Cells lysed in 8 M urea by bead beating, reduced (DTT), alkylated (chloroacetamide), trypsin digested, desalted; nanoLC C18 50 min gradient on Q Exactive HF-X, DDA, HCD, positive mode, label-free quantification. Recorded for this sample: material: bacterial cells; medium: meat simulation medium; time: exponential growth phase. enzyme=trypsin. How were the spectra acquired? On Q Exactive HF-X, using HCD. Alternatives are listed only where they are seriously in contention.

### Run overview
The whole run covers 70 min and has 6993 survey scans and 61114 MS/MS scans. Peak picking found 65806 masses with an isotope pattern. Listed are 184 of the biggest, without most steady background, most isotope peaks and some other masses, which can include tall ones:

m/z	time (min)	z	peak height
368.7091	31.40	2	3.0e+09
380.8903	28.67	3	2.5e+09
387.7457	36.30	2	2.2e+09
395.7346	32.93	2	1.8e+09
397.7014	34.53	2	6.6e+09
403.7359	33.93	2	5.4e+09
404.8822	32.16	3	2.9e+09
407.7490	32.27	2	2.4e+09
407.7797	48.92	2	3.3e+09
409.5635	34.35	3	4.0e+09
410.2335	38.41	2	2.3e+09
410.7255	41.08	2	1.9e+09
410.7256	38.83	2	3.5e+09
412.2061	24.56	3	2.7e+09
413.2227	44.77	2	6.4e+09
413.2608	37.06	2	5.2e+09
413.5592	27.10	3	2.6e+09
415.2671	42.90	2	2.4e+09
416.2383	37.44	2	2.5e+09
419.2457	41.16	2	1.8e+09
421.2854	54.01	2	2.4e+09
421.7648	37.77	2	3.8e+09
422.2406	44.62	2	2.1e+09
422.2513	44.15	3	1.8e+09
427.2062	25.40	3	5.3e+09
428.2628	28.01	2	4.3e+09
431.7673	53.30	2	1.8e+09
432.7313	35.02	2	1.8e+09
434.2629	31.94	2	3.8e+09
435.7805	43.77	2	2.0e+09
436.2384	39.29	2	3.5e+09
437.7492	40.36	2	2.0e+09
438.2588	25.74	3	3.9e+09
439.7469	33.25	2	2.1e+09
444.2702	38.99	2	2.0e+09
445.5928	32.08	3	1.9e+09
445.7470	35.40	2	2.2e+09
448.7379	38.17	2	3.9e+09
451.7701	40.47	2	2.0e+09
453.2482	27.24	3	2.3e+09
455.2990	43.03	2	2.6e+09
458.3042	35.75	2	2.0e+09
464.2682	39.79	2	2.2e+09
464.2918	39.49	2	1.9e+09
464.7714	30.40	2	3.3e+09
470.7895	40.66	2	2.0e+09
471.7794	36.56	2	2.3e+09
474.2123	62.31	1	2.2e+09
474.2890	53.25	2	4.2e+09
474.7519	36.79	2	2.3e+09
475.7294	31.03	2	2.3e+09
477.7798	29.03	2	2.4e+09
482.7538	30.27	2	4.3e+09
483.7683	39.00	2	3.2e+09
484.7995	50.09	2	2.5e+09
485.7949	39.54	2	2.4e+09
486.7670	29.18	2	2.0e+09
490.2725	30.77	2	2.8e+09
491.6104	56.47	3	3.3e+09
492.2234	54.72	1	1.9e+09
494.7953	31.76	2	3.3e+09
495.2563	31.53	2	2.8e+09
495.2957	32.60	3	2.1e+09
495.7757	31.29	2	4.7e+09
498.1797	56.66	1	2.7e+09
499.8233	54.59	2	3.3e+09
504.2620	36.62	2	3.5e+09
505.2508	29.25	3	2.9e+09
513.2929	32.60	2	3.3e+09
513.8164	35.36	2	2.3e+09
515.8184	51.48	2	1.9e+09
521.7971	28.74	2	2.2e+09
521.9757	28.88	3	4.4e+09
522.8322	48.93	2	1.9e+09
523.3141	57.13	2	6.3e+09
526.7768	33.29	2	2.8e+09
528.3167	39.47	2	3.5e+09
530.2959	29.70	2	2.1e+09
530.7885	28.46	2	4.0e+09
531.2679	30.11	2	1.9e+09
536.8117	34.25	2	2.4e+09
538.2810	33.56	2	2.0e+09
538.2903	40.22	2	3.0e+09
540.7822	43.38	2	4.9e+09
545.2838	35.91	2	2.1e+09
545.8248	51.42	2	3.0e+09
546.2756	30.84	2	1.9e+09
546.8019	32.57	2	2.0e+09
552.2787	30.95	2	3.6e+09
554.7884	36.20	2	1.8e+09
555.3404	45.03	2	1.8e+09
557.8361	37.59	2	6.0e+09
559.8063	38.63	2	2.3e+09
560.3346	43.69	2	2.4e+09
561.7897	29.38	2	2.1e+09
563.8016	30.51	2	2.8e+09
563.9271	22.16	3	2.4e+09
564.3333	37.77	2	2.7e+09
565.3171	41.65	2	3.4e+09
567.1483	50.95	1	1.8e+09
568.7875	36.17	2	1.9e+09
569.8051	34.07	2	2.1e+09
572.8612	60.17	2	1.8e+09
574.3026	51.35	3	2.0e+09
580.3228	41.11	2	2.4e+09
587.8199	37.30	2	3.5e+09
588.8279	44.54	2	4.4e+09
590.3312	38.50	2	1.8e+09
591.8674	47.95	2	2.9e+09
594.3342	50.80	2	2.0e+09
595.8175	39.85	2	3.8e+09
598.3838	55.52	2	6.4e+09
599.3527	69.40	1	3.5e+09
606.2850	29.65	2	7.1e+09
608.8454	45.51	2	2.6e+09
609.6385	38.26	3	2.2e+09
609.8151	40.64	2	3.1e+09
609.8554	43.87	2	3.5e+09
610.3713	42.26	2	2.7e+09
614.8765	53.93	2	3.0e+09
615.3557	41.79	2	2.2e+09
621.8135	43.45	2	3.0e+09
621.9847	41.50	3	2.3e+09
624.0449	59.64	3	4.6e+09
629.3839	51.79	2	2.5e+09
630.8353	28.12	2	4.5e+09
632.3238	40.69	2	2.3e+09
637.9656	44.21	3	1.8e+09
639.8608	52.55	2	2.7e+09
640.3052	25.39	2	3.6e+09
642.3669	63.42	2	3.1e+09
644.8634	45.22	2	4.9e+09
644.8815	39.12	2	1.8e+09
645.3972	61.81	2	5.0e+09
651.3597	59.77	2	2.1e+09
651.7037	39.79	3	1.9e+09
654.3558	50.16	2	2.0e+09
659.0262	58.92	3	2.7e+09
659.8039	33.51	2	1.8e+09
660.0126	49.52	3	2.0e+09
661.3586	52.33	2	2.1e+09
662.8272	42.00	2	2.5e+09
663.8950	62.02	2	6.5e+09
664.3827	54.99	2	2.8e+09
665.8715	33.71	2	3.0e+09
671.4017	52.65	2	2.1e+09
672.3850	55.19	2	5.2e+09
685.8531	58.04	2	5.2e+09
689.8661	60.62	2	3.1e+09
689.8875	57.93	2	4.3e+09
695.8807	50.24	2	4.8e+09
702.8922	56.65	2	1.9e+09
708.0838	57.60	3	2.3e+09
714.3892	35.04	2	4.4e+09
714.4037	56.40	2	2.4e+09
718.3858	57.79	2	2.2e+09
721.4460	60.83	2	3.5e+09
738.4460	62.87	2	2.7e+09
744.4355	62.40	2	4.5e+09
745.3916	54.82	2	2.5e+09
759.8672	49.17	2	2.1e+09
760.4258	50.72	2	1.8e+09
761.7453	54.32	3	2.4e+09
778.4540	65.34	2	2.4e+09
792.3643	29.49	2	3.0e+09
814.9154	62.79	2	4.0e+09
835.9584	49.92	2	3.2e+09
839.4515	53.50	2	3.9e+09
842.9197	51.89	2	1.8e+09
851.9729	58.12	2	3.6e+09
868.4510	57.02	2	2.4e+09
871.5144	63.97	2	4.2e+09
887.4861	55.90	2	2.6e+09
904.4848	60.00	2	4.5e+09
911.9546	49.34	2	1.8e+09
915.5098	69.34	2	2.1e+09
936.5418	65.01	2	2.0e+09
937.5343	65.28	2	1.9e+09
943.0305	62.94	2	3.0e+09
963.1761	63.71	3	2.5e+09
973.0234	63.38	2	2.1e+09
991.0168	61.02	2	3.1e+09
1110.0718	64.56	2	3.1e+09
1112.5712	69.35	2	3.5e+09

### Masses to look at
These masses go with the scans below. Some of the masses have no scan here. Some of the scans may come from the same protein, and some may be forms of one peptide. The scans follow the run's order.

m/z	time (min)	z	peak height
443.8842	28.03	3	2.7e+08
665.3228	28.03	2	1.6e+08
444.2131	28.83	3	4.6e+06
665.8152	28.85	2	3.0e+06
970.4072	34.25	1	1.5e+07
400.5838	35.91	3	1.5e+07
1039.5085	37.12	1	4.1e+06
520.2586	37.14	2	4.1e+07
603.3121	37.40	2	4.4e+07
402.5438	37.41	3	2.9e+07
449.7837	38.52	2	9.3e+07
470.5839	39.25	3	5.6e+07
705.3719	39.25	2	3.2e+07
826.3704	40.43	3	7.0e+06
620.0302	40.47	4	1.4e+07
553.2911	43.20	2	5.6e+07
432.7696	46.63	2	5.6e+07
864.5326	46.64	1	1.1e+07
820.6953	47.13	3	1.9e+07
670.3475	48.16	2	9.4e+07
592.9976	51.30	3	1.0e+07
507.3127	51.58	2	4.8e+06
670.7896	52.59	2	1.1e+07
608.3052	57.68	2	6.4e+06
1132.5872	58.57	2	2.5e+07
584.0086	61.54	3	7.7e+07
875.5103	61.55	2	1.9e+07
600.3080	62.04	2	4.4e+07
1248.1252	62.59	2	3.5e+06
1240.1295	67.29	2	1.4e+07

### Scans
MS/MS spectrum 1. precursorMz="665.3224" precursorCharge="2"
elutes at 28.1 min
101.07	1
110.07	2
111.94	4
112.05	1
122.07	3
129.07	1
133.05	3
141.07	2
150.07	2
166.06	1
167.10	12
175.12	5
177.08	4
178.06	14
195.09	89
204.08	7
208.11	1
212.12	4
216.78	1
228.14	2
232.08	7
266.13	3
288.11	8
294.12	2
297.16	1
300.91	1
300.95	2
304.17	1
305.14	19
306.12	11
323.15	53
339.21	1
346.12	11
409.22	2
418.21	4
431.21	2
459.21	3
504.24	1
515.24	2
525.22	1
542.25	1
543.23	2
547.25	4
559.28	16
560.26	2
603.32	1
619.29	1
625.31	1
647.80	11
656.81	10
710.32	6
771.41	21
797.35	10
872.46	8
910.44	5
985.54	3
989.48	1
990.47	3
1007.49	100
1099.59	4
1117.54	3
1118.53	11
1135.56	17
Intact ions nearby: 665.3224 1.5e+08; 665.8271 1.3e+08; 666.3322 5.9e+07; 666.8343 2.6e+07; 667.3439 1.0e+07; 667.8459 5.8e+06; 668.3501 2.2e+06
Peaks accounted for: y1 +R at 175.12; y2 +E at 304.17; y3 +N at 418.21; y4 +E at 547.25; y5 +Y at 710.32; y6 +S at 797.35; y7 +L at 910.44; y8 +P at 1007.49; y8²⁺ at 504.24; y9 +Q at 1135.56; b2 +GH at 195.09; b3 +Q at 323.15; y8-H2O at 989.48; y8-NH3 at 990.47; y9-H2O at 1117.54; y9-NH3 at 1118.53; y9-H2O²⁺ at 559.28; b2-H2O at 177.08; b3-H2O at 305.14; b3-NH3 at 306.12; a2 at 167.10; prec-NH3²⁺ at 656.81; internal-HQ at 266.13; internal-QPL at 339.21; Imm-Q at 101.07; Imm-H at 110.07
Potential peptides:
* GHQPLSYENER, probability 99%
Probable second peptide in the scan: C(+57.02)ANLTPAQQAEK (2+, m/z 665.84): b2 at 232.08; b3 at 346.12; b4 at 459.21; b5 at 560.26; y5 at 603.32; y7 at 771.41; y8 at 872.46; y10 at 1099.59

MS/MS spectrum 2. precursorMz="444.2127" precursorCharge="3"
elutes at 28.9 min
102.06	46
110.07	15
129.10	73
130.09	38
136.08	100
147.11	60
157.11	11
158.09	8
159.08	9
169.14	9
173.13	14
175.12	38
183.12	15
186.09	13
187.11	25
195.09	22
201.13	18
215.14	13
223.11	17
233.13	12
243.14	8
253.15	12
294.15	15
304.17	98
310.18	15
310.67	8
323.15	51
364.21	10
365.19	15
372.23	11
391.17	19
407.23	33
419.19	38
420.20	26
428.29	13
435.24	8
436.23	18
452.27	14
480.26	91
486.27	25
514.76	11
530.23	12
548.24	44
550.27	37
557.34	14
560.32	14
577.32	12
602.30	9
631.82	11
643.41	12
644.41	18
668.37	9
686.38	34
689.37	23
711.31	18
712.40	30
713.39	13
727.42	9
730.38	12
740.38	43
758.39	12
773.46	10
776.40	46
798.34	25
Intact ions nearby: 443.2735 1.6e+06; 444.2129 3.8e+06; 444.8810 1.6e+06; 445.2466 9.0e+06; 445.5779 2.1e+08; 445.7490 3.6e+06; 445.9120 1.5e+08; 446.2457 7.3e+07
Compared with scan 1, the neutral mass is about 0.99 Da heavier. Shared peaks include scan 1's b2, b3, y1 and y2. Moved by the same mass: that scan's y3 to 419.19, y4 to 548.24, y5 to 711.31, y6 to 798.34.
Peaks accounted for: y1 +R at 175.12; y2 +E at 304.17; y3 +N(+0.98) at 419.19; y4 +E at 548.24; y5 +Y at 711.31; y6 +S at 798.34; b2 +GH at 195.09; b3 +Q at 323.15; b4 +P at 420.20; b6²⁺ +LS at 310.67; y1-H2O at 157.11; y1-NH3 at 158.09; y4-H2O at 530.23; Imm-E at 102.06; Imm-H at 110.07; Imm-Y at 136.08
Potential peptides:
* GHQPLSYEN(+0.98)ER, probability 99%

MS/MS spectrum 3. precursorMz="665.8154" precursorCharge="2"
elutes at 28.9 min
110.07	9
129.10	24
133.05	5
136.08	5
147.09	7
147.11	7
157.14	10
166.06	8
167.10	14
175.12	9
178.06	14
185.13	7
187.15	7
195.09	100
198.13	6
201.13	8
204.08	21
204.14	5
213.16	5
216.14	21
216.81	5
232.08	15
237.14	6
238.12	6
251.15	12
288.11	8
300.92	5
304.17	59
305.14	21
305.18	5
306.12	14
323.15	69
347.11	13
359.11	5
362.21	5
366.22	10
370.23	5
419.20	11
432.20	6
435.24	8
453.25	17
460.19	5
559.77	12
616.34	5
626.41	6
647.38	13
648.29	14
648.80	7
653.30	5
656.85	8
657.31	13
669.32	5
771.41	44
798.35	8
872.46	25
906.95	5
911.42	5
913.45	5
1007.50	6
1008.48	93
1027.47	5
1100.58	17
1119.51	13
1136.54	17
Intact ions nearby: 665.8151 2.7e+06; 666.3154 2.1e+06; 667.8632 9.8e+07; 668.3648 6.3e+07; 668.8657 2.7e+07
Same neutral mass as scan 2, in a different charge state and at about the same time. Shared peaks include that scan's b2, b3, y1 and y2.
Peaks accounted for: y1 +R at 175.12; y2 +E at 304.17; y7 at 911.42; y8 +P at 1008.48; y9 +Q at 1136.54; b2 +GH at 195.09; b3 +Q at 323.15; b9 at 1027.47; y9-NH3 at 1119.51; y9-H2O²⁺ at 559.77; b3-H2O at 305.14; b3-NH3 at 306.12; a2 at 167.10; prec-NH3²⁺ at 657.31; internal-LS at 201.13; Imm-H at 110.07; Imm-Y at 136.08
Potential peptides:
* GHQPLSYEN(+0.98)ER, probability 99%

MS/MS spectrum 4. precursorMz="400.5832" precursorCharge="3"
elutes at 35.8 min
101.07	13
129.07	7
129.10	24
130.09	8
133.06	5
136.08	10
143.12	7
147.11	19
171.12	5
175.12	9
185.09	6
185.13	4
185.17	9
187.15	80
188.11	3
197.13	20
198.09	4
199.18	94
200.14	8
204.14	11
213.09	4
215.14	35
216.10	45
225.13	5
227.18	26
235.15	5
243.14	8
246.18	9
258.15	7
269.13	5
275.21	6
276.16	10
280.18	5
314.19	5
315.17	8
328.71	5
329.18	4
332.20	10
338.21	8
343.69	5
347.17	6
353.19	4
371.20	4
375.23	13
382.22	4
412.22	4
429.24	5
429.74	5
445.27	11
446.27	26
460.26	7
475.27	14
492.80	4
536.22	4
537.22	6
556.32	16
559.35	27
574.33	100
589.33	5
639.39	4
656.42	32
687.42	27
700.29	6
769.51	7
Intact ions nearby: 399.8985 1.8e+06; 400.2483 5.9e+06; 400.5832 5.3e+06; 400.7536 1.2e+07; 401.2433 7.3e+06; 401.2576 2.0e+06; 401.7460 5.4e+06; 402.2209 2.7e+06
Peaks accounted for: y1 +K at 147.11; y2 +K at 275.21; y6 at 656.42; y6²⁺ at 328.71; y7 +L at 769.51; y9²⁺ +TN at 492.80; b2 +TL at 215.14; y1-H2O at 129.10; y1-NH3 at 130.09; y6-NH3 at 639.39; b2-H2O at 197.13; b4-H2O at 412.22; a2 at 187.15; internal-PNG at 269.13; internal-LPNG at 382.22
Potential peptides:
* TLTNLPNGLKK with an M+1 precursor, probability 99%

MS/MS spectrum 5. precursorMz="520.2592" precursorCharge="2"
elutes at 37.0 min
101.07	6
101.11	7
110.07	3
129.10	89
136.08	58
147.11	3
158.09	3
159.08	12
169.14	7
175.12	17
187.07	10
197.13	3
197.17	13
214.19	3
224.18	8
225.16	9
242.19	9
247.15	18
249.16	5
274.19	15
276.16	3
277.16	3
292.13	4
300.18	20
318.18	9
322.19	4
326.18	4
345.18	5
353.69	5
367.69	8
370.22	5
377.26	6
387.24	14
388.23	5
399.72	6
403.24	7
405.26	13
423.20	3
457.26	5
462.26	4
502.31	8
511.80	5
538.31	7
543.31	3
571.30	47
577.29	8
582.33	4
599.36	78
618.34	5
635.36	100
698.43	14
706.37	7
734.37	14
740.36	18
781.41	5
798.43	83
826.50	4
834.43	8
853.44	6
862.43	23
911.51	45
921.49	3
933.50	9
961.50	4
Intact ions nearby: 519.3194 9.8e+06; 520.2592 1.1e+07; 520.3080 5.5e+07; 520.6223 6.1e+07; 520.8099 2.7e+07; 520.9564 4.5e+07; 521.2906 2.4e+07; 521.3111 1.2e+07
Peaks accounted for: y1 +K at 147.11; y2 +E at 276.16; y4 +SV at 462.26; y5 +D at 577.29; y6 +Y at 740.36; y7 +L at 853.44; b2 +DA at 187.07; y1-H2O at 129.10; a2 at 159.08; Imm-K at 101.11; Imm-Y at 136.08
Potential peptides:
* DALYDSVEK, probability 90%
Probable second peptide in the scan: RVGGSNYQVPVEVR (3+, m/z 520.62): y1 at 175.12; y2 at 274.19; b4 at 370.22; y3 at 403.24; b5 at 457.26; y4 at 502.31; b6 at 571.30; y5 at 599.36; y6 at 698.43; b7 at 734.37; b8 at 862.43; b9 at 961.50

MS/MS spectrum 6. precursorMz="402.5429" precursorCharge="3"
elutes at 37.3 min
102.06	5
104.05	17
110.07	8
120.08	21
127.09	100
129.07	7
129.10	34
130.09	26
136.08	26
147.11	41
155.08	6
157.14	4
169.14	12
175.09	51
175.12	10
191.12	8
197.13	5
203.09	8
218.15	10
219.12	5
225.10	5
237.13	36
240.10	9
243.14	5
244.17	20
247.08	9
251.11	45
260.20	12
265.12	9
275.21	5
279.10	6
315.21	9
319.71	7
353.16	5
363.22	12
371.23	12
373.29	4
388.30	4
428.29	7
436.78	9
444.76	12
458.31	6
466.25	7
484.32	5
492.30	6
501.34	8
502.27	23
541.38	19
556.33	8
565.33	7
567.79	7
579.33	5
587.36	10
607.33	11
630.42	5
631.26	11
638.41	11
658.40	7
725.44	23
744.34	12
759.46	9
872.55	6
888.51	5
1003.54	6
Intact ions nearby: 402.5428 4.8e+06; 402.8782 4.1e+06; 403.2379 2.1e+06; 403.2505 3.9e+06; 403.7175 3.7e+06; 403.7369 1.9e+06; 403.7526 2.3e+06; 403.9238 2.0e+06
Peaks accounted for: y1 +K at 147.11; y2 +L at 260.20; y3 +L at 373.29; y5 +HQ at 638.41; y5²⁺ at 319.71; y6 +S at 725.44; y6²⁺ at 363.22; y7 +Y at 888.51; y7²⁺ at 444.76; y8 +D at 1003.54; y8²⁺ at 502.27; y9²⁺ +M at 567.79; b2 +AM at 203.09; y1-H2O at 129.10; y1-NH3 at 130.09; y4-NH3 at 484.32; a2 at 175.09; internal-SHQ at 353.16; internal-SHQL at 466.25; internal-HQLL at 492.30; Imm-M at 104.05; Imm-H at 110.07; Imm-Y at 136.08
Potential peptides:
* AMDYSHQLLK, probability 99%

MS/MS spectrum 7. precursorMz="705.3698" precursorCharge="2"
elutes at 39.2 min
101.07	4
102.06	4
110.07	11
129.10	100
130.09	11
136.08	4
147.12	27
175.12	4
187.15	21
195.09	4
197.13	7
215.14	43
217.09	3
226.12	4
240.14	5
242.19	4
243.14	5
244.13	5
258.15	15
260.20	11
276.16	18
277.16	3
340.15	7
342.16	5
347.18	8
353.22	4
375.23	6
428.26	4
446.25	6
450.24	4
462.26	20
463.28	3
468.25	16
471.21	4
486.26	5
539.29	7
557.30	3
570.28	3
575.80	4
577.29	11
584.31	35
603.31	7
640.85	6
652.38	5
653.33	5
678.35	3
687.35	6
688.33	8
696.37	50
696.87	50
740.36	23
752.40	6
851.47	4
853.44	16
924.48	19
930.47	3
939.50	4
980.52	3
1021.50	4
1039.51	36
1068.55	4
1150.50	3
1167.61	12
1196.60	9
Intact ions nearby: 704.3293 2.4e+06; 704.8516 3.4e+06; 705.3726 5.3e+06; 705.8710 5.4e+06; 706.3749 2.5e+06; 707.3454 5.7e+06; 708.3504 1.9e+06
Against scan 5, the neutral mass is about 370.22 Da heavier. The peaks in common include scan 5's y1, y2, y4, y5, y6 and y7. Shifted by that mass: scan 5's b2 to 557.30 (b5 here).
Peaks accounted for: y1 +K at 147.12; y2 +E at 276.16; y3 +V at 375.23; y4 +S at 462.26; y5 +D at 577.29; y6 +Y at 740.36; y7 +L at 853.44; y8 +A at 924.48; y9 +D at 1039.51; y10 +K at 1167.61; y10²⁺ at 584.31; y11²⁺ +I at 640.85; b2 +EI at 243.14; b4 +KD at 486.26; b5 +A at 557.30; y1-H2O at 129.10; y1-NH3 at 130.09; y2-H2O at 258.15; y9-H2O at 1021.50; y10-NH3²⁺ at 575.80; b3-H2O at 353.22; b4-H2O at 468.25; b5-H2O at 539.29; b6-H2O at 652.38; b8-H2O at 930.47; a1 at 102.06; a2 at 215.14; prec-H2O²⁺ at 696.37; internal-IK at 242.19; internal-KD at 244.13; internal-LY at 277.16; internal-IKDA at 428.26; Imm-Y at 136.08; prec-H2O²⁺ 13C at 696.87
Potential peptides:
* EIKDALYDSVEK, probability 99%

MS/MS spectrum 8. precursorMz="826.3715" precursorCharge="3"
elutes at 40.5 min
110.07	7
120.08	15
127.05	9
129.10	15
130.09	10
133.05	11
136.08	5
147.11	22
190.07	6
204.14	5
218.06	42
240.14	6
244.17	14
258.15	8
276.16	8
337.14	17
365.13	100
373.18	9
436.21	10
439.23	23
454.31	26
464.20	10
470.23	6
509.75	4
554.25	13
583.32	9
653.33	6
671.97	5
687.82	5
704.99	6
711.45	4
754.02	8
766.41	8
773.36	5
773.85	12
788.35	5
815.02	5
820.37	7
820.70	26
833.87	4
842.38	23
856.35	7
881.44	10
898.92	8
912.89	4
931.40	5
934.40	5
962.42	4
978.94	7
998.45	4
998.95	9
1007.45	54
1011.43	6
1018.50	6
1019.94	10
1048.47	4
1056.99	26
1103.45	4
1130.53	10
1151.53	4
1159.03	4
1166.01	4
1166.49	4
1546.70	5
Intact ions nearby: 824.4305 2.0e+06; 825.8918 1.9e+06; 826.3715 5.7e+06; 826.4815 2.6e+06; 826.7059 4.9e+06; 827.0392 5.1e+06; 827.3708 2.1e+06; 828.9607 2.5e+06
Peaks accounted for: y1 +K at 147.11; y2 +E at 276.16; y3 +Y at 439.23; y4 +D at 554.25; y5 +V at 653.33; y6 +L at 766.41; y7 +D at 881.44; y8 +H at 1018.50; y8²⁺ at 509.75; y11²⁺ +NQN at 687.82; y13 +GD at 1546.70; y13²⁺ at 773.85; y14²⁺ +H at 842.38; y15²⁺ +I at 898.92; y16²⁺ +C(+57.02) at 978.94; y17²⁺ +G at 1007.45; y18²⁺ +V at 1056.99; y18³⁺ at 704.99; y19²⁺ +F at 1130.53; y19³⁺ at 754.02; y20²⁺ +G at 1159.03; b2 +C(+57.02)G at 218.06; b3 +F at 365.13; b4 +V at 464.20; b8 at 931.40; b10 +GD at 1103.45; b15²⁺ at 856.35; b16²⁺ +L at 912.89; b17²⁺ +V at 962.42; b18²⁺ +D at 1019.94; b20²⁺ +YE at 1166.01; y1-H2O at 129.10; y1-NH3 at 130.09; y2-H2O at 258.15; y14-NH3²⁺ at 833.87; y17-H2O²⁺ at 998.45; y17-NH3²⁺ at 998.95; y18-NH3²⁺ at 1048.47; b18-NH3²⁺ at 1011.43; a1 at 133.05; a2 at 190.07; a3 at 337.14; a4 at 436.21; prec-H2O³⁺ at 820.37; prec-NH3³⁺ at 820.70; Imm-H at 110.07; Imm-F at 120.08; Imm-Y at 136.08
Potential peptides:
* C(+57.02)GFVGC(+57.02)IHGDNQNHDLVDYEK, probability 99%

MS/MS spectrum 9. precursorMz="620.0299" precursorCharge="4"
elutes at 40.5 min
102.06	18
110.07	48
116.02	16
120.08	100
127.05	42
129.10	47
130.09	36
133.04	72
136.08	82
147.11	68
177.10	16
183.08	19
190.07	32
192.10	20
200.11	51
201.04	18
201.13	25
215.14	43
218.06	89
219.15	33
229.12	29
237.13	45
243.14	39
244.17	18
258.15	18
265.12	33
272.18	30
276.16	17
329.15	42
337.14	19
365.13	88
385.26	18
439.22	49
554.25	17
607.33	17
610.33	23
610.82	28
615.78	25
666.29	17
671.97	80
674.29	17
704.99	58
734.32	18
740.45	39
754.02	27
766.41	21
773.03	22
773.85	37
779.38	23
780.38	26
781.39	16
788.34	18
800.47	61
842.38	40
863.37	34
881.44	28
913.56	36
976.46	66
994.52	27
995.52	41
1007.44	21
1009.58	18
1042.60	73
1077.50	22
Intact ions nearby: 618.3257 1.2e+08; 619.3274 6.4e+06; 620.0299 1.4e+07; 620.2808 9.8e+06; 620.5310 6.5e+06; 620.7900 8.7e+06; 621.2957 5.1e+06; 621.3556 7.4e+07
The same neutral mass as scan 8, at another charge and at about the same time. Recurring here: that scan's y3, y4, y6, y7, y13²⁺, y14²⁺, y18³⁺ and y19³⁺.
Peaks accounted for: y1 +K at 147.11; y2 +E at 276.16; y3 +Y at 439.22; y4 +D at 554.25; y6 +LV at 766.41; y7 +D at 881.44; y13²⁺ at 773.85; y14²⁺ +H at 842.38; y17³⁺ +GC(+57.02)I at 671.97; y18³⁺ +V at 704.99; y19³⁺ +F at 754.02; y20³⁺ +G at 773.03; b2 +C(+57.02)G at 218.06; b3 +F at 365.13; y1-H2O at 129.10; y1-NH3 at 130.09; y2-H2O at 258.15; a1 at 133.04; a2 at 190.07; a3 at 337.14; prec-NH3⁴⁺ at 615.78; internal-DL-CO at 201.13; internal-DL at 229.12; Imm-E at 102.06; Imm-H at 110.07; Imm-F at 120.08; Imm-Y at 136.08
Potential peptides:
* C(+57.02)GFVGC(+57.02)IHGDNQNHDLVDYEK, probability 99%

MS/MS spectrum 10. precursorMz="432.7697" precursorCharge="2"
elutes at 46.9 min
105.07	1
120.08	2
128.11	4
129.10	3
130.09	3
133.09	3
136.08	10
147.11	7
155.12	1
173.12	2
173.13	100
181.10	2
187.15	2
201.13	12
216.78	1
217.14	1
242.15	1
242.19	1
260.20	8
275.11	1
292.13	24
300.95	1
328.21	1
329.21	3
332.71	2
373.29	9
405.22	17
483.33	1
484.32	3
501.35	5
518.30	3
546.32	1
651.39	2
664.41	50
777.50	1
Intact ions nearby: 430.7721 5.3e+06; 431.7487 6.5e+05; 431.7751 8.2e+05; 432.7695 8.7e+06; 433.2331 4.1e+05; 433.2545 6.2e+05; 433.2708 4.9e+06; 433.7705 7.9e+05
Peaks accounted for: y1 +K at 147.11; y2 +L at 260.20; y3 +I at 373.29; y4 +Q at 501.35; y5 +Y at 664.41; y5²⁺ at 332.71; y6 +I at 777.50; b2 +SI at 201.13; y1-H2O at 129.10; y1-NH3 at 130.09; y2-H2O at 242.19; y4-H2O at 483.33; y4-NH3 at 484.32; a2 at 173.13; internal-QI at 242.15; internal-YQ at 292.13; internal-IYQ at 405.22; internal-IYQI at 518.30; Imm-Y at 136.08
Potential peptides:
* SIYQILK, probability 99%

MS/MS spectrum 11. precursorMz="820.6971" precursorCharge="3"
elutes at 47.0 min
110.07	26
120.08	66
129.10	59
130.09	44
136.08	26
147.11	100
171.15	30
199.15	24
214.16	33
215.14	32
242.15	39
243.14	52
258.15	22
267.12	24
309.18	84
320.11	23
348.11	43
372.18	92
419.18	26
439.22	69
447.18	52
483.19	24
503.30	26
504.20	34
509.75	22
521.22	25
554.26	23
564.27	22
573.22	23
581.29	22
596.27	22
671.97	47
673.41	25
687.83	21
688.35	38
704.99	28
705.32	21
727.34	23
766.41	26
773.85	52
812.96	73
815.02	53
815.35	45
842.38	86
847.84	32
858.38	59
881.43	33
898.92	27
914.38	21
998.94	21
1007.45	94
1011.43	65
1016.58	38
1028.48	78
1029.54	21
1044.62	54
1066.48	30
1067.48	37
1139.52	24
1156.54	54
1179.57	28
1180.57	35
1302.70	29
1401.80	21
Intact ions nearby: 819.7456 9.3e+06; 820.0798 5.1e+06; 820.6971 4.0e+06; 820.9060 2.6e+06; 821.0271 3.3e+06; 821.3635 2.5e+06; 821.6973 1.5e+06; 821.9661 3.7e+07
Compared with scan 9, this peptide measures about 17.02 Da lighter. The peaks in common include that scan's y1, y3, y4, y6, y7, y13²⁺, y14²⁺ and y18³⁺. Moved by the same mass: that scan's b3 to 348.11.
Peaks accounted for: y1 +K at 147.11; y3 +YE at 439.22; y4 +D at 554.26; y6 +LV at 766.41; y7 +D at 881.43; y8²⁺ +H at 509.75; y11²⁺ +NQN at 687.83; y13²⁺ +GD at 773.85; y14²⁺ +H at 842.38; y15²⁺ +I at 898.92; y17²⁺ +GC(+57.02) at 1007.45; y18³⁺ +V at 704.99; b3 +C(+39.99)GF at 348.11; b4 +V at 447.18; b5 +G at 504.20; b8 +C(+57.02)IH at 914.38; b15²⁺ at 847.84; b18²⁺ +LVD at 1011.43; y1-H2O at 129.10; y1-NH3 at 130.09; y2-H2O at 258.15; y17-NH3²⁺ at 998.94; a3 at 320.11; a4 at 419.18; prec-NH3³⁺ at 815.02; Imm-H at 110.07; Imm-F at 120.08; Imm-Y at 136.08
Potential peptides:
* C(+39.99)GFVGC(+57.02)IHGDNQNHDLVDYEK, probability 70%

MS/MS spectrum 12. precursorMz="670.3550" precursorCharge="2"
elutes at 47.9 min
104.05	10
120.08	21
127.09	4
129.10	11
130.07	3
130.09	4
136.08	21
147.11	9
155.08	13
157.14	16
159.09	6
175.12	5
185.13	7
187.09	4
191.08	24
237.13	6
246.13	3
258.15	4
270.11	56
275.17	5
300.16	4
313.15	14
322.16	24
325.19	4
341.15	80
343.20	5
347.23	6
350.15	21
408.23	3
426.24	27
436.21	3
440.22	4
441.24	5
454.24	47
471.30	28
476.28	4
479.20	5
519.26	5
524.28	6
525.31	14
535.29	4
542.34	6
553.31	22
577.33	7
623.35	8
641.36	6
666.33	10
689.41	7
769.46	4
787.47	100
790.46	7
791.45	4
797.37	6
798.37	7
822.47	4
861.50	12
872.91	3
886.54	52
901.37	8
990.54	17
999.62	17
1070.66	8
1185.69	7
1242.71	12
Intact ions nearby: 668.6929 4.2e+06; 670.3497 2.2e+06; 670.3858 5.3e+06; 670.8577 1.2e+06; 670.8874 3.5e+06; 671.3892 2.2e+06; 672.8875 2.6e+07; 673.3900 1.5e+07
Peaks accounted for: y1 +K at 147.11; y2 +Q at 275.17; y4 +PV at 471.30; y5 +A at 542.34; y6 +F at 689.41; y7 +T at 790.46; y8 +A at 861.50; y9 +E at 990.54; b2 +YW at 350.15; b3 +E at 479.20; y1-H2O at 129.10; y1-NH3 at 130.09; y2-NH3 at 258.15; y5-NH3 at 525.31; a2 at 322.16; internal-PVQ at 325.19; Imm-F at 120.08; Imm-Y at 136.08; Imm-W at 159.09
Potential peptides:
* YWEATFAPVQK, probability 90%

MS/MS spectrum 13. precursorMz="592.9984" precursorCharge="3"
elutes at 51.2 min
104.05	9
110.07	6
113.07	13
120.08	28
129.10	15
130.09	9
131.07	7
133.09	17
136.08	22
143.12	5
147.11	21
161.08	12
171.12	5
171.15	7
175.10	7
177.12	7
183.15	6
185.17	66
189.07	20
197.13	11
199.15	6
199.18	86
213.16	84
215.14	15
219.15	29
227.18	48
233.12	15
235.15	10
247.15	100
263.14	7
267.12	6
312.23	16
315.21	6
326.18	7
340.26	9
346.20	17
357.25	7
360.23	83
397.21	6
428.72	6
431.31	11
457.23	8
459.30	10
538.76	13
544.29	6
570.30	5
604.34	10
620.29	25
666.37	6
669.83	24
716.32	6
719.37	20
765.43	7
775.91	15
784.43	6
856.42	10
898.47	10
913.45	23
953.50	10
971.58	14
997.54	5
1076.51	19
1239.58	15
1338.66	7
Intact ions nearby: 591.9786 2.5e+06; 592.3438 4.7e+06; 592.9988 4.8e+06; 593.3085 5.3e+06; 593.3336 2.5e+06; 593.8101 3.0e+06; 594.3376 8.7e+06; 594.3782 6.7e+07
Peaks accounted for: y1 +K at 147.11; y6 at 604.34; y7 +D at 719.37; y8 +H at 856.42; y8²⁺ at 428.72; y9 +G at 913.45; y9²⁺ at 457.23; y10 +Y at 1076.51; y10²⁺ at 538.76; y11 +Y at 1239.58; y11²⁺ at 620.29; y12 +V at 1338.66; y12²⁺ at 669.83; y14²⁺ +LV at 775.91; b2 +LI at 227.18; b3 +L at 340.26; y1-H2O at 129.10; y1-NH3 at 130.09; a2 at 199.18; internal-LVV at 312.23; Imm-H at 110.07; Imm-Y at 136.08
Potential peptides:
* LILVVYYGHDGGLTEK, probability 99%

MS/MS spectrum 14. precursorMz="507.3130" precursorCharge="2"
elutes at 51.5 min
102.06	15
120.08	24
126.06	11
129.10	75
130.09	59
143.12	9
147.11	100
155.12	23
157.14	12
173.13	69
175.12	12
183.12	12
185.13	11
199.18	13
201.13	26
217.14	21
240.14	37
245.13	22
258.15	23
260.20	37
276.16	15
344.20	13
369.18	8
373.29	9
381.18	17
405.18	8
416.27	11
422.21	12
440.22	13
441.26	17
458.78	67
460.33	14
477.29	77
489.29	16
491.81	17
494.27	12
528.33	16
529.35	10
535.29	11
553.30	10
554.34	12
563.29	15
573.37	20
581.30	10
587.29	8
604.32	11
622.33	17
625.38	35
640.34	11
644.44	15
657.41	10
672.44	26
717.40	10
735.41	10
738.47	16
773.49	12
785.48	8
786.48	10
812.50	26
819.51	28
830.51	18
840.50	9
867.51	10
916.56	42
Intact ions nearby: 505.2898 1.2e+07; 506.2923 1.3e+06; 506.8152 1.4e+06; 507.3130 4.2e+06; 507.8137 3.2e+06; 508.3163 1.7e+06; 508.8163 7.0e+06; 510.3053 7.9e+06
Peaks accounted for: y1 +K at 147.11; y2 +E at 276.16; y6 at 672.44; y7 +F at 819.51; y8 +P at 916.56; y8²⁺ at 458.78; b4 at 441.26; b5 +I at 554.34; b6 +A at 625.38; b7 +I at 738.47; b8 +E at 867.51; y1-H2O at 129.10; y1-NH3 at 130.09; y2-H2O at 258.15; internal-PFV at 344.20; internal-PFVIA at 528.33; Imm-E at 102.06; Imm-F at 120.08
Potential peptides:
* PPFVIAIEK, probability 99%

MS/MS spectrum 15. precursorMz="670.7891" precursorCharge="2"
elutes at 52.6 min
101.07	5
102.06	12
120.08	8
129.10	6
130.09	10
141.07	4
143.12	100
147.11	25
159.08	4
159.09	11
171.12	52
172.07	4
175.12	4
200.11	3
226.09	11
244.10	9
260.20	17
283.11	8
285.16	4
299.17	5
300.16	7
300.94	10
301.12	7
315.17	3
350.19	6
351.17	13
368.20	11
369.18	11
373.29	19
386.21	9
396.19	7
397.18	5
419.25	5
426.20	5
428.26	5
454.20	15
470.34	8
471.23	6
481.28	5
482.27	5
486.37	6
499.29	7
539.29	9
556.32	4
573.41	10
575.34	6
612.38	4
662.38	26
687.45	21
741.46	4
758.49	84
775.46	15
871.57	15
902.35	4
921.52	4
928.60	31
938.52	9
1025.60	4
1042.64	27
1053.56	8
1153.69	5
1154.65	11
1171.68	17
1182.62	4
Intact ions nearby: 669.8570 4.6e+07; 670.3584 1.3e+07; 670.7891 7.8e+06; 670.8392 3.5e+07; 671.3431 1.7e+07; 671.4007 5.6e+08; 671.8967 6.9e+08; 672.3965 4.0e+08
Peaks accounted for: no assignments
Potential peptides: unknown

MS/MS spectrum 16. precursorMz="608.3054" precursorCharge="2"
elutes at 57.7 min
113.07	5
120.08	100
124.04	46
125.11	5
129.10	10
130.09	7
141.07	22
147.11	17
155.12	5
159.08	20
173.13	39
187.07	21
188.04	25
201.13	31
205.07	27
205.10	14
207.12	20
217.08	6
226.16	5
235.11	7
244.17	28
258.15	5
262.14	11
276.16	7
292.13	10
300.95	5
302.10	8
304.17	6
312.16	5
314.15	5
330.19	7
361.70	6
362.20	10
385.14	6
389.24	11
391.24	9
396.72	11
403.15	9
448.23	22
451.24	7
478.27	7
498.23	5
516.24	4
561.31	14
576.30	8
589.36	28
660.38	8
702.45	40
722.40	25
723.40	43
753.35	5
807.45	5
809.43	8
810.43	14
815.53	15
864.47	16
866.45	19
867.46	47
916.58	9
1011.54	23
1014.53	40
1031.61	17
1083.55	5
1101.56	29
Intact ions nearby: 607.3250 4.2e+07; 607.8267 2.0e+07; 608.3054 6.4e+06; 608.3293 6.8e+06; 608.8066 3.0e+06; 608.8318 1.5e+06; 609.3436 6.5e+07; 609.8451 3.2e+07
Peaks accounted for: y1 +K at 147.11; y2 +D at 262.14; y3 +W at 448.23; y4 +I at 561.31; y5 +V at 660.38; y6 +F at 807.45; y7 +G at 864.47; y8 +F at 1011.54; b2 +GM(+15.99) at 205.07; y1-H2O at 129.10; y1-NH3 at 130.09; b2-CH4SO at 141.07; prec-CH4SO²⁺ at 576.30; internal-GFV at 304.17; internal-FGFV at 451.24; Imm-F at 120.08
Potential peptides:
* GM(+15.99)FGFVIWDK, probability 99%
Probable second peptide in the scan: LSFGSPFSFPK (2+, m/z 607.33): b2 at 201.13; y2 at 244.17; y3 at 391.24; y4 at 478.27; y6 at 722.40; y7 at 809.43; y8 at 866.45

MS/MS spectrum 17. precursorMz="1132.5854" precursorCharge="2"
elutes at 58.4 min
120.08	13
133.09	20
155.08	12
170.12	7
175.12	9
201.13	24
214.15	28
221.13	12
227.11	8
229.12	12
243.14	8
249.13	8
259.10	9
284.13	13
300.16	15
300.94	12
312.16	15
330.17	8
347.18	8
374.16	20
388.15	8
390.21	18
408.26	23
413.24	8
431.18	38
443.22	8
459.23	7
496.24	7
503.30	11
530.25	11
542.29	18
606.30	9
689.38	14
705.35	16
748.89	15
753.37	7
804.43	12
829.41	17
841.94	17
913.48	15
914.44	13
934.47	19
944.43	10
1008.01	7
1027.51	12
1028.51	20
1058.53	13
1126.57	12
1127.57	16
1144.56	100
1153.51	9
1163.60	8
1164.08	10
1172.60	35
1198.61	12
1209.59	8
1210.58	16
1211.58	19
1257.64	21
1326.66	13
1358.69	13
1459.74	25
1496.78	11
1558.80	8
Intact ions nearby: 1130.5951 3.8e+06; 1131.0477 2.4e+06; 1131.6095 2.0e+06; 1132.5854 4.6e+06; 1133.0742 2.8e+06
Peaks accounted for: y1 +R at 175.12; y9 at 1144.56; y10 +L at 1257.64; y11 +T at 1358.69; y12 +T at 1459.74; y13 +V at 1558.80; b3 +EAV at 300.16; b4 +L at 413.24; b5 +E at 542.29; b6 +Y at 705.35; b7 +V at 804.43
Potential peptides:
* EAVLEYVTTLPQEEC(+57.02)NVLR with an M+1 precursor, probability 98%

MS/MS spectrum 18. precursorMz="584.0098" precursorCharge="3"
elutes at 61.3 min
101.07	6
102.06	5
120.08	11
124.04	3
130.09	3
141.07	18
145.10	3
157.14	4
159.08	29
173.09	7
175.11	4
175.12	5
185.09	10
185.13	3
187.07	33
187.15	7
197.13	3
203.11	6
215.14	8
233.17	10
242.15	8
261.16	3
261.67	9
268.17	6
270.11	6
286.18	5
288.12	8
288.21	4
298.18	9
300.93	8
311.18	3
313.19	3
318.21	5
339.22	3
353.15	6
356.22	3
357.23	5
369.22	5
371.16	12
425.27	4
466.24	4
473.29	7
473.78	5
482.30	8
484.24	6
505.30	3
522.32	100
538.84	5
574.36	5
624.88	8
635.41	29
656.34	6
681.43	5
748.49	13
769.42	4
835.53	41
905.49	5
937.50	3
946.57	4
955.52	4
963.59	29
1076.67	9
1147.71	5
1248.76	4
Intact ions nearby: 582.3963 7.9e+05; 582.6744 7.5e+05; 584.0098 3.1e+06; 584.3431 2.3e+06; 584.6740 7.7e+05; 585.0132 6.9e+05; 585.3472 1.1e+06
Peaks accounted for: y2 +LR at 288.21; y3 +H at 425.27; y4 +P at 522.32; y4²⁺ at 261.67; y5 +L at 635.41; y5²⁺ at 318.21; y6 +L at 748.49; y7 +S at 835.53; y8 +Q at 963.59; y8²⁺ at 482.30; y9 +I at 1076.67; y9²⁺ at 538.84; y10 +A at 1147.71; y10²⁺ at 574.36; y11 +T at 1248.76; y11²⁺ at 624.88; y12²⁺ +L at 681.43; b2 +GE at 187.07; b3 +T at 288.12; y4-NH3 at 505.30; y8-NH3 at 946.57; y8-H2O²⁺ at 473.29; y8-NH3²⁺ at 473.78; b3-H2O at 270.11; b4-H2O at 371.16; b5-H2O at 484.24; b7-H2O at 656.34; b8-H2O at 769.42; a2 at 159.08; internal-TA-CO at 145.10; internal-AI-CO at 157.14; internal-TA at 173.09; internal-TT-CO at 175.11; internal-TT-H2O at 185.09; internal-AI at 185.13; internal-TL-CO at 187.15; internal-TL-H2O at 197.13; internal-TT at 203.11; internal-TL at 215.14; internal-IQ at 242.15; internal-LTA-H2O at 268.17; internal-LTA at 286.18; internal-AIQ at 313.19; Imm-Q at 101.07; Imm-E at 102.06
Potential peptides:
* GETTLTAIQSLLPHLR, probability 99%

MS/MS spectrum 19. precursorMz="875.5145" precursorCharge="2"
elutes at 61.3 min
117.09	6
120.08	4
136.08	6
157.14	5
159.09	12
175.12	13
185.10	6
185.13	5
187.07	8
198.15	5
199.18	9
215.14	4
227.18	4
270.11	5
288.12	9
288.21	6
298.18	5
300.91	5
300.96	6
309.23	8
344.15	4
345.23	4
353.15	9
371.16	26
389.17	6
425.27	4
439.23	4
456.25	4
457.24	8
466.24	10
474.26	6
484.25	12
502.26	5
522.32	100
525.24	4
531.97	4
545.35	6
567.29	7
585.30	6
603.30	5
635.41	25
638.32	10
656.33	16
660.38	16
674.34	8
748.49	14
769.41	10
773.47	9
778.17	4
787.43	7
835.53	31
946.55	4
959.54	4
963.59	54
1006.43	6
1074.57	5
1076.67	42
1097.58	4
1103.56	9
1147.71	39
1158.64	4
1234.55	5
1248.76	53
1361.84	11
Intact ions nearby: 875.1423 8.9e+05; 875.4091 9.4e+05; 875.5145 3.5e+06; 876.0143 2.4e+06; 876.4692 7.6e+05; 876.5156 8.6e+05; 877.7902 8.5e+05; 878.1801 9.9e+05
The same neutral mass as scan 18, in a different charge state and at about the same time. The peaks in common include that scan's y4, y5, y6, y7, y8, y9, y10 and y11.
Peaks accounted for: y1 +R at 175.12; y2 +L at 288.21; y3 +H at 425.27; y4 +P at 522.32; y5 +L at 635.41; y6 +L at 748.49; y7 +S at 835.53; y8 +Q at 963.59; y9 +I at 1076.67; y10 +A at 1147.71; y11 +T at 1248.76; y12 +L at 1361.84; b2 +GE at 187.07; b3 +T at 288.12; b4 +T at 389.17; b5 +L at 502.26; b6 +T at 603.30; b7 +A at 674.34; b8 +I at 787.43; y8-NH3 at 946.55; y14-H2O²⁺ at 773.47; b3-H2O at 270.11; b4-H2O at 371.16; b5-H2O at 484.25; b6-H2O at 585.30; b7-H2O at 656.33; b8-H2O at 769.41; a5 at 474.26; internal-AI-CO at 157.14; internal-AI at 185.13; internal-LL-CO at 199.18; internal-TL at 215.14; internal-LL at 227.18
Potential peptides:
* GETTLTAIQSLLPHLR, probability 90%

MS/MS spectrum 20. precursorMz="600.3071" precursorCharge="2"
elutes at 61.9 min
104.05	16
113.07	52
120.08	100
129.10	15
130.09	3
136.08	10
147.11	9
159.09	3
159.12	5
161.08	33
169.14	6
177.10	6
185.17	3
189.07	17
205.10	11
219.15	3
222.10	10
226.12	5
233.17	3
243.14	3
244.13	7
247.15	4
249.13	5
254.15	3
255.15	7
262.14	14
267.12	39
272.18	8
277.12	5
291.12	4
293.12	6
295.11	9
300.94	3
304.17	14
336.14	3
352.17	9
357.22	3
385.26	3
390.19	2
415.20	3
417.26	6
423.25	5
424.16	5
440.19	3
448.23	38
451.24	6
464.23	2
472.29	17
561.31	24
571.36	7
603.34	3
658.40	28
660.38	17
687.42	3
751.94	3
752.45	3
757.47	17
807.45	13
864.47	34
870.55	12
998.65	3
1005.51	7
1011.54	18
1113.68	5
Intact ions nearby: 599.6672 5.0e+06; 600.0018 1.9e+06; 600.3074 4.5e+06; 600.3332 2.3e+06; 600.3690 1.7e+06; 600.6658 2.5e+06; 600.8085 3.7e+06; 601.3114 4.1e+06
Against scan 16, the neutral mass is about 16.00 Da lighter. Recurring here: that scan's y1, y2, y3, y4, y5, y6, y7 and y8. Shifted by that mass: that scan's b2 to 189.07.
Peaks accounted for: y1 +K at 147.11; y2 +D at 262.14; y3 +W at 448.23; y4 +I at 561.31; y5 +V at 660.38; y6 +F at 807.45; y7 +G at 864.47; y8 +F at 1011.54; b2 +GM at 189.07; b3 +F at 336.14; y1-H2O at 129.10; y1-NH3 at 130.09; y2-H2O at 244.13; a2 at 161.08; internal-FG-CO at 177.10; internal-FG at 205.10; internal-FV-CO at 219.15; internal-FV at 247.15; internal-GFV at 304.17; internal-FGF at 352.17; internal-IWD at 415.20; internal-GFVI at 417.26; internal-FGFV at 451.24; Imm-M at 104.05; Imm-F at 120.08; Imm-W at 159.09
Potential peptides:
* GMFGFVIWDK, probability 99%
Probable second peptide in the scan: MYEFLDKLVSVSLPR (3+, m/z 599.67): y2 at 272.18; b2 at 295.11; y3 at 385.26; b3 at 424.16; y4 at 472.29; y5 at 571.36; y6 at 658.40; y7 at 757.47; y8 at 870.55; y9 at 998.65; y10 at 1113.68

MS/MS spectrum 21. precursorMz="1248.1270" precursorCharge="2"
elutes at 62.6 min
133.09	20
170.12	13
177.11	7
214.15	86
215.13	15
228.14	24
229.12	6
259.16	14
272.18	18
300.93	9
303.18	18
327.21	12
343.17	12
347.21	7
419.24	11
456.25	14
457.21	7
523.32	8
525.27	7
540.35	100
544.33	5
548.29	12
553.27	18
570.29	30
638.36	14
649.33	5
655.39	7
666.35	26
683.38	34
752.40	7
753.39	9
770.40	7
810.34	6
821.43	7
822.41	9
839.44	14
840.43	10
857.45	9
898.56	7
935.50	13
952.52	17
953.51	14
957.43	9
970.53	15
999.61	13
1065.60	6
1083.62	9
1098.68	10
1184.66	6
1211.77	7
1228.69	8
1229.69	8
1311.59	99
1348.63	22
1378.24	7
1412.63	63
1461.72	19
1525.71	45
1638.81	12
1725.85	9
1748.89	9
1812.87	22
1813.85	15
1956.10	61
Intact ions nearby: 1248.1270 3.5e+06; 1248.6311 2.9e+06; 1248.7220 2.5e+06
Peaks accounted for: y2 +PR at 272.18; y3 +F at 419.24; y4 +E at 548.29; y7 +FM(+15.99)D at 957.43; y10 +PQE at 1311.59; y11 +T at 1412.63; y12 +I at 1525.71; y13 +I at 1638.81; y14 +S at 1725.85; y15 +S at 1812.87; b2 +LN at 228.14; b3 +V at 327.21; b4 +E at 456.25; b5 +N at 570.29; b6 +I at 683.38; b8 +SS at 857.45; b9 +I at 970.53; b10 +I at 1083.62; b11 +T at 1184.66; y11-CH4SO at 1348.63; y12-CH4SO at 1461.72; b5-NH3 at 553.27; b6-NH3 at 666.35; b7-H2O at 752.40; b7-NH3 at 753.39; b8-H2O at 839.44; b8-NH3 at 840.43; b9-H2O at 952.52; b9-NH3 at 953.51; b10-H2O at 1065.60; a6 at 655.39; internal-VE at 229.12; internal-NVE at 343.17; internal-NVEN at 457.21
Potential peptides:
* LNVENISSIITPQEFM(+15.99)DEFPR, probability 99%

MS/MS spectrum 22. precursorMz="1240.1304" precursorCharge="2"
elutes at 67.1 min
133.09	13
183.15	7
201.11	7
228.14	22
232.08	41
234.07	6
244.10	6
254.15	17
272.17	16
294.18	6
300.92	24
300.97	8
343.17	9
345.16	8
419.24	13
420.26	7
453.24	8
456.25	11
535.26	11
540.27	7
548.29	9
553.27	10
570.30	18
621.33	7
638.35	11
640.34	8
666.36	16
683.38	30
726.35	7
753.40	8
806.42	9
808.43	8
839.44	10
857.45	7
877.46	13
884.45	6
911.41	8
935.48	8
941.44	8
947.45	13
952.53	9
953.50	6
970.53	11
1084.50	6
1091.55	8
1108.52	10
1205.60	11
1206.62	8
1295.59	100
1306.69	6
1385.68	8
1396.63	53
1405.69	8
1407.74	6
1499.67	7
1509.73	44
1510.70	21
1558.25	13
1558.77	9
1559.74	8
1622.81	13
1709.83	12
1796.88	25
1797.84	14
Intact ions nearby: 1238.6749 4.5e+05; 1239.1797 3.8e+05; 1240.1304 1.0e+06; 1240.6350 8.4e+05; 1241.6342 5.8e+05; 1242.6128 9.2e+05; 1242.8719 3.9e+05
Compared with scan 21, the neutral mass is about 15.99 Da lighter. Shared peaks include scan 21's b4, b5, b6, b8, b9, y2, y3 and y4. Moved by the same mass: scan 21's y7 to 941.44, y10 to 1295.59, y11 to 1396.63, y12 to 1509.73, y13 to 1622.81.
Peaks accounted for: y2 +PR at 272.17; y3 +F at 419.24; y4 +E at 548.29; y7 +FMD at 941.44; y10 +PQE at 1295.59; y11 +T at 1396.63; y12 +I at 1509.73; y13 +I at 1622.81; y14 +S at 1709.83; y15 +S at 1796.88; b2 +LN at 228.14; b4 +VE at 456.25; b5 +N at 570.30; b6 +I at 683.38; b8 +SS at 857.45; b9 +I at 970.53; b5-NH3 at 553.27; b6-NH3 at 666.36; b7-NH3 at 753.40; b8-H2O at 839.44; b9-H2O at 952.53; b9-NH3 at 953.50; internal-EN at 244.10; internal-NVE at 343.17
Potential peptides:
* LNVENISSIITPQEFMDEFPR, probability 99%

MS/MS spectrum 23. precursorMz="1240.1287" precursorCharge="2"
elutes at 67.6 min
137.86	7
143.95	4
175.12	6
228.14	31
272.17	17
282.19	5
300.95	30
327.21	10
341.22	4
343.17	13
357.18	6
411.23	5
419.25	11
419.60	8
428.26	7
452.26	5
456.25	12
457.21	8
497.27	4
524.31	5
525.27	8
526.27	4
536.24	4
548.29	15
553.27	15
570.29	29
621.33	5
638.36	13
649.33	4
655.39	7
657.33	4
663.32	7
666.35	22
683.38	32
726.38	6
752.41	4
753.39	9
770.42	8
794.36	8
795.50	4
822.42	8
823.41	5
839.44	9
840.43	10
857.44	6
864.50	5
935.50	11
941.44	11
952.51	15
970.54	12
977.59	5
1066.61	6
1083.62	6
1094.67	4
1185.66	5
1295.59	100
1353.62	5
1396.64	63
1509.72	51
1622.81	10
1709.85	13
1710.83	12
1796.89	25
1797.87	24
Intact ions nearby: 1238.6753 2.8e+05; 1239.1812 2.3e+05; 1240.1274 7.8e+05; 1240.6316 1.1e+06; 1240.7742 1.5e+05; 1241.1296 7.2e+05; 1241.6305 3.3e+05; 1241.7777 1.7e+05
The same precursor as scan 22 and at about the same time. Recurring here: that scan's y4, y7, y10, y11, y12, y13, y14 and y15.
Peaks accounted for: y1 +R at 175.12; y2 +P at 272.17; y3 +F at 419.25; y4 +E at 548.29; y5 +D at 663.32; y6 +M at 794.36; y7 +F at 941.44; y10 +PQE at 1295.59; y11 +T at 1396.64; y12 +I at 1509.72; y13 +I at 1622.81; y14 +S at 1709.85; y15 +S at 1796.89; b2 +LN at 228.14; b3 +V at 327.21; b4 +E at 456.25; b5 +N at 570.29; b6 +I at 683.38; b7 +S at 770.42; b8 +S at 857.44; b9 +I at 970.54; b10 +I at 1083.62; b5-NH3 at 553.27; b6-NH3 at 666.35; b7-H2O at 752.41; b7-NH3 at 753.39; b8-H2O at 839.44; b8-NH3 at 840.43; b9-H2O at 952.51; b10-NH3 at 1066.61; a4 at 428.26; a6 at 655.39; internal-NVE at 343.17; internal-ENI at 357.18; internal-NVEN at 457.21
Potential peptides:
* LNVENISSIITPQEFMDEFPR, probability 99%

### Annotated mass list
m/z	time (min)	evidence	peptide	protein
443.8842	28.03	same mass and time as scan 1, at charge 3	GHQPLSYENER	asnB
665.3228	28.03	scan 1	GHQPLSYENER	asnB
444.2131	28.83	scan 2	GHQPLSYEN(+0.98)ER	asnB
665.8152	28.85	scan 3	GHQPLSYEN(+0.98)ER	asnB
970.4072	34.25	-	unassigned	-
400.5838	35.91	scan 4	TLTNLPNGLKK with an M+1 precursor	asnB
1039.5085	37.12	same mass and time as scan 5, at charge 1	DALYDSVEK	asnB
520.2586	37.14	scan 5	DALYDSVEK	asnB
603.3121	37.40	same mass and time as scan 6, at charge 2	AMDYSHQLLK	mraW
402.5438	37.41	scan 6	AMDYSHQLLK	mraW
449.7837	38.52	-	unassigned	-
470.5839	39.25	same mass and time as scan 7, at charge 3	EIKDALYDSVEK	asnB
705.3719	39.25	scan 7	EIKDALYDSVEK	asnB
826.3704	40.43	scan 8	C(+57.02)GFVGC(+57.02)IHGDNQNHDLVDYEK	asnB
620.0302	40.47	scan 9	C(+57.02)GFVGC(+57.02)IHGDNQNHDLVDYEK	asnB
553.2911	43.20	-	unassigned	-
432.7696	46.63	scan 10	SIYQILK	asnB
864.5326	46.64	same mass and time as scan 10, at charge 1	SIYQILK	asnB
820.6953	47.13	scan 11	C(+39.99)GFVGC(+57.02)IHGDNQNHDLVDYEK (uncertain)	asnB, if the peptide is right
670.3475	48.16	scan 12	YWEATFAPVQK	asnB
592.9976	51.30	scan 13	LILVVYYGHDGGLTEK	mraW
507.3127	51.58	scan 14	PPFVIAIEK	mraW
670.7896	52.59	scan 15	unassigned	-
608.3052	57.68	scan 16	GM(+15.99)FGFVIWDK	asnB
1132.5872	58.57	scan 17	EAVLEYVTTLPQEEC(+57.02)NVLR with an M+1 precursor	mraW
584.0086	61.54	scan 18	GETTLTAIQSLLPHLR	mraW
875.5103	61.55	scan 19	GETTLTAIQSLLPHLR	mraW
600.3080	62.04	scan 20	GMFGFVIWDK	asnB
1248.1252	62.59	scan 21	LNVENISSIITPQEFM(+15.99)DEFPR	asnB
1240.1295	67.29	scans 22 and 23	LNVENISSIITPQEFMDEFPR	asnB

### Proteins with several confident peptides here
- Scans 1, 2, 3, 4, 5, 7, 8, 9, 10, 12, 16, 20, 21, 22 and 23: 9 peptides of asparagine synthase (glutamine-hydrolyzing) (asnB, A0AAW8RFJ6). These scans cover residues 2-22, 62-72, 124-133, 167-173, 223-233, 241-252, 309-329 and 384-394 of its 625 residues. Scan 11 may belong here too.
- Scans 6, 13, 14, 17, 18 and 19: 5 peptides of 16S rRNA (Cytosine(1402)-N(4))-methyltransferase (mraW, A0A5F0MH41). These scans cover residues 5-14, 114-129, 134-168 and 178-186 of its 187 residues.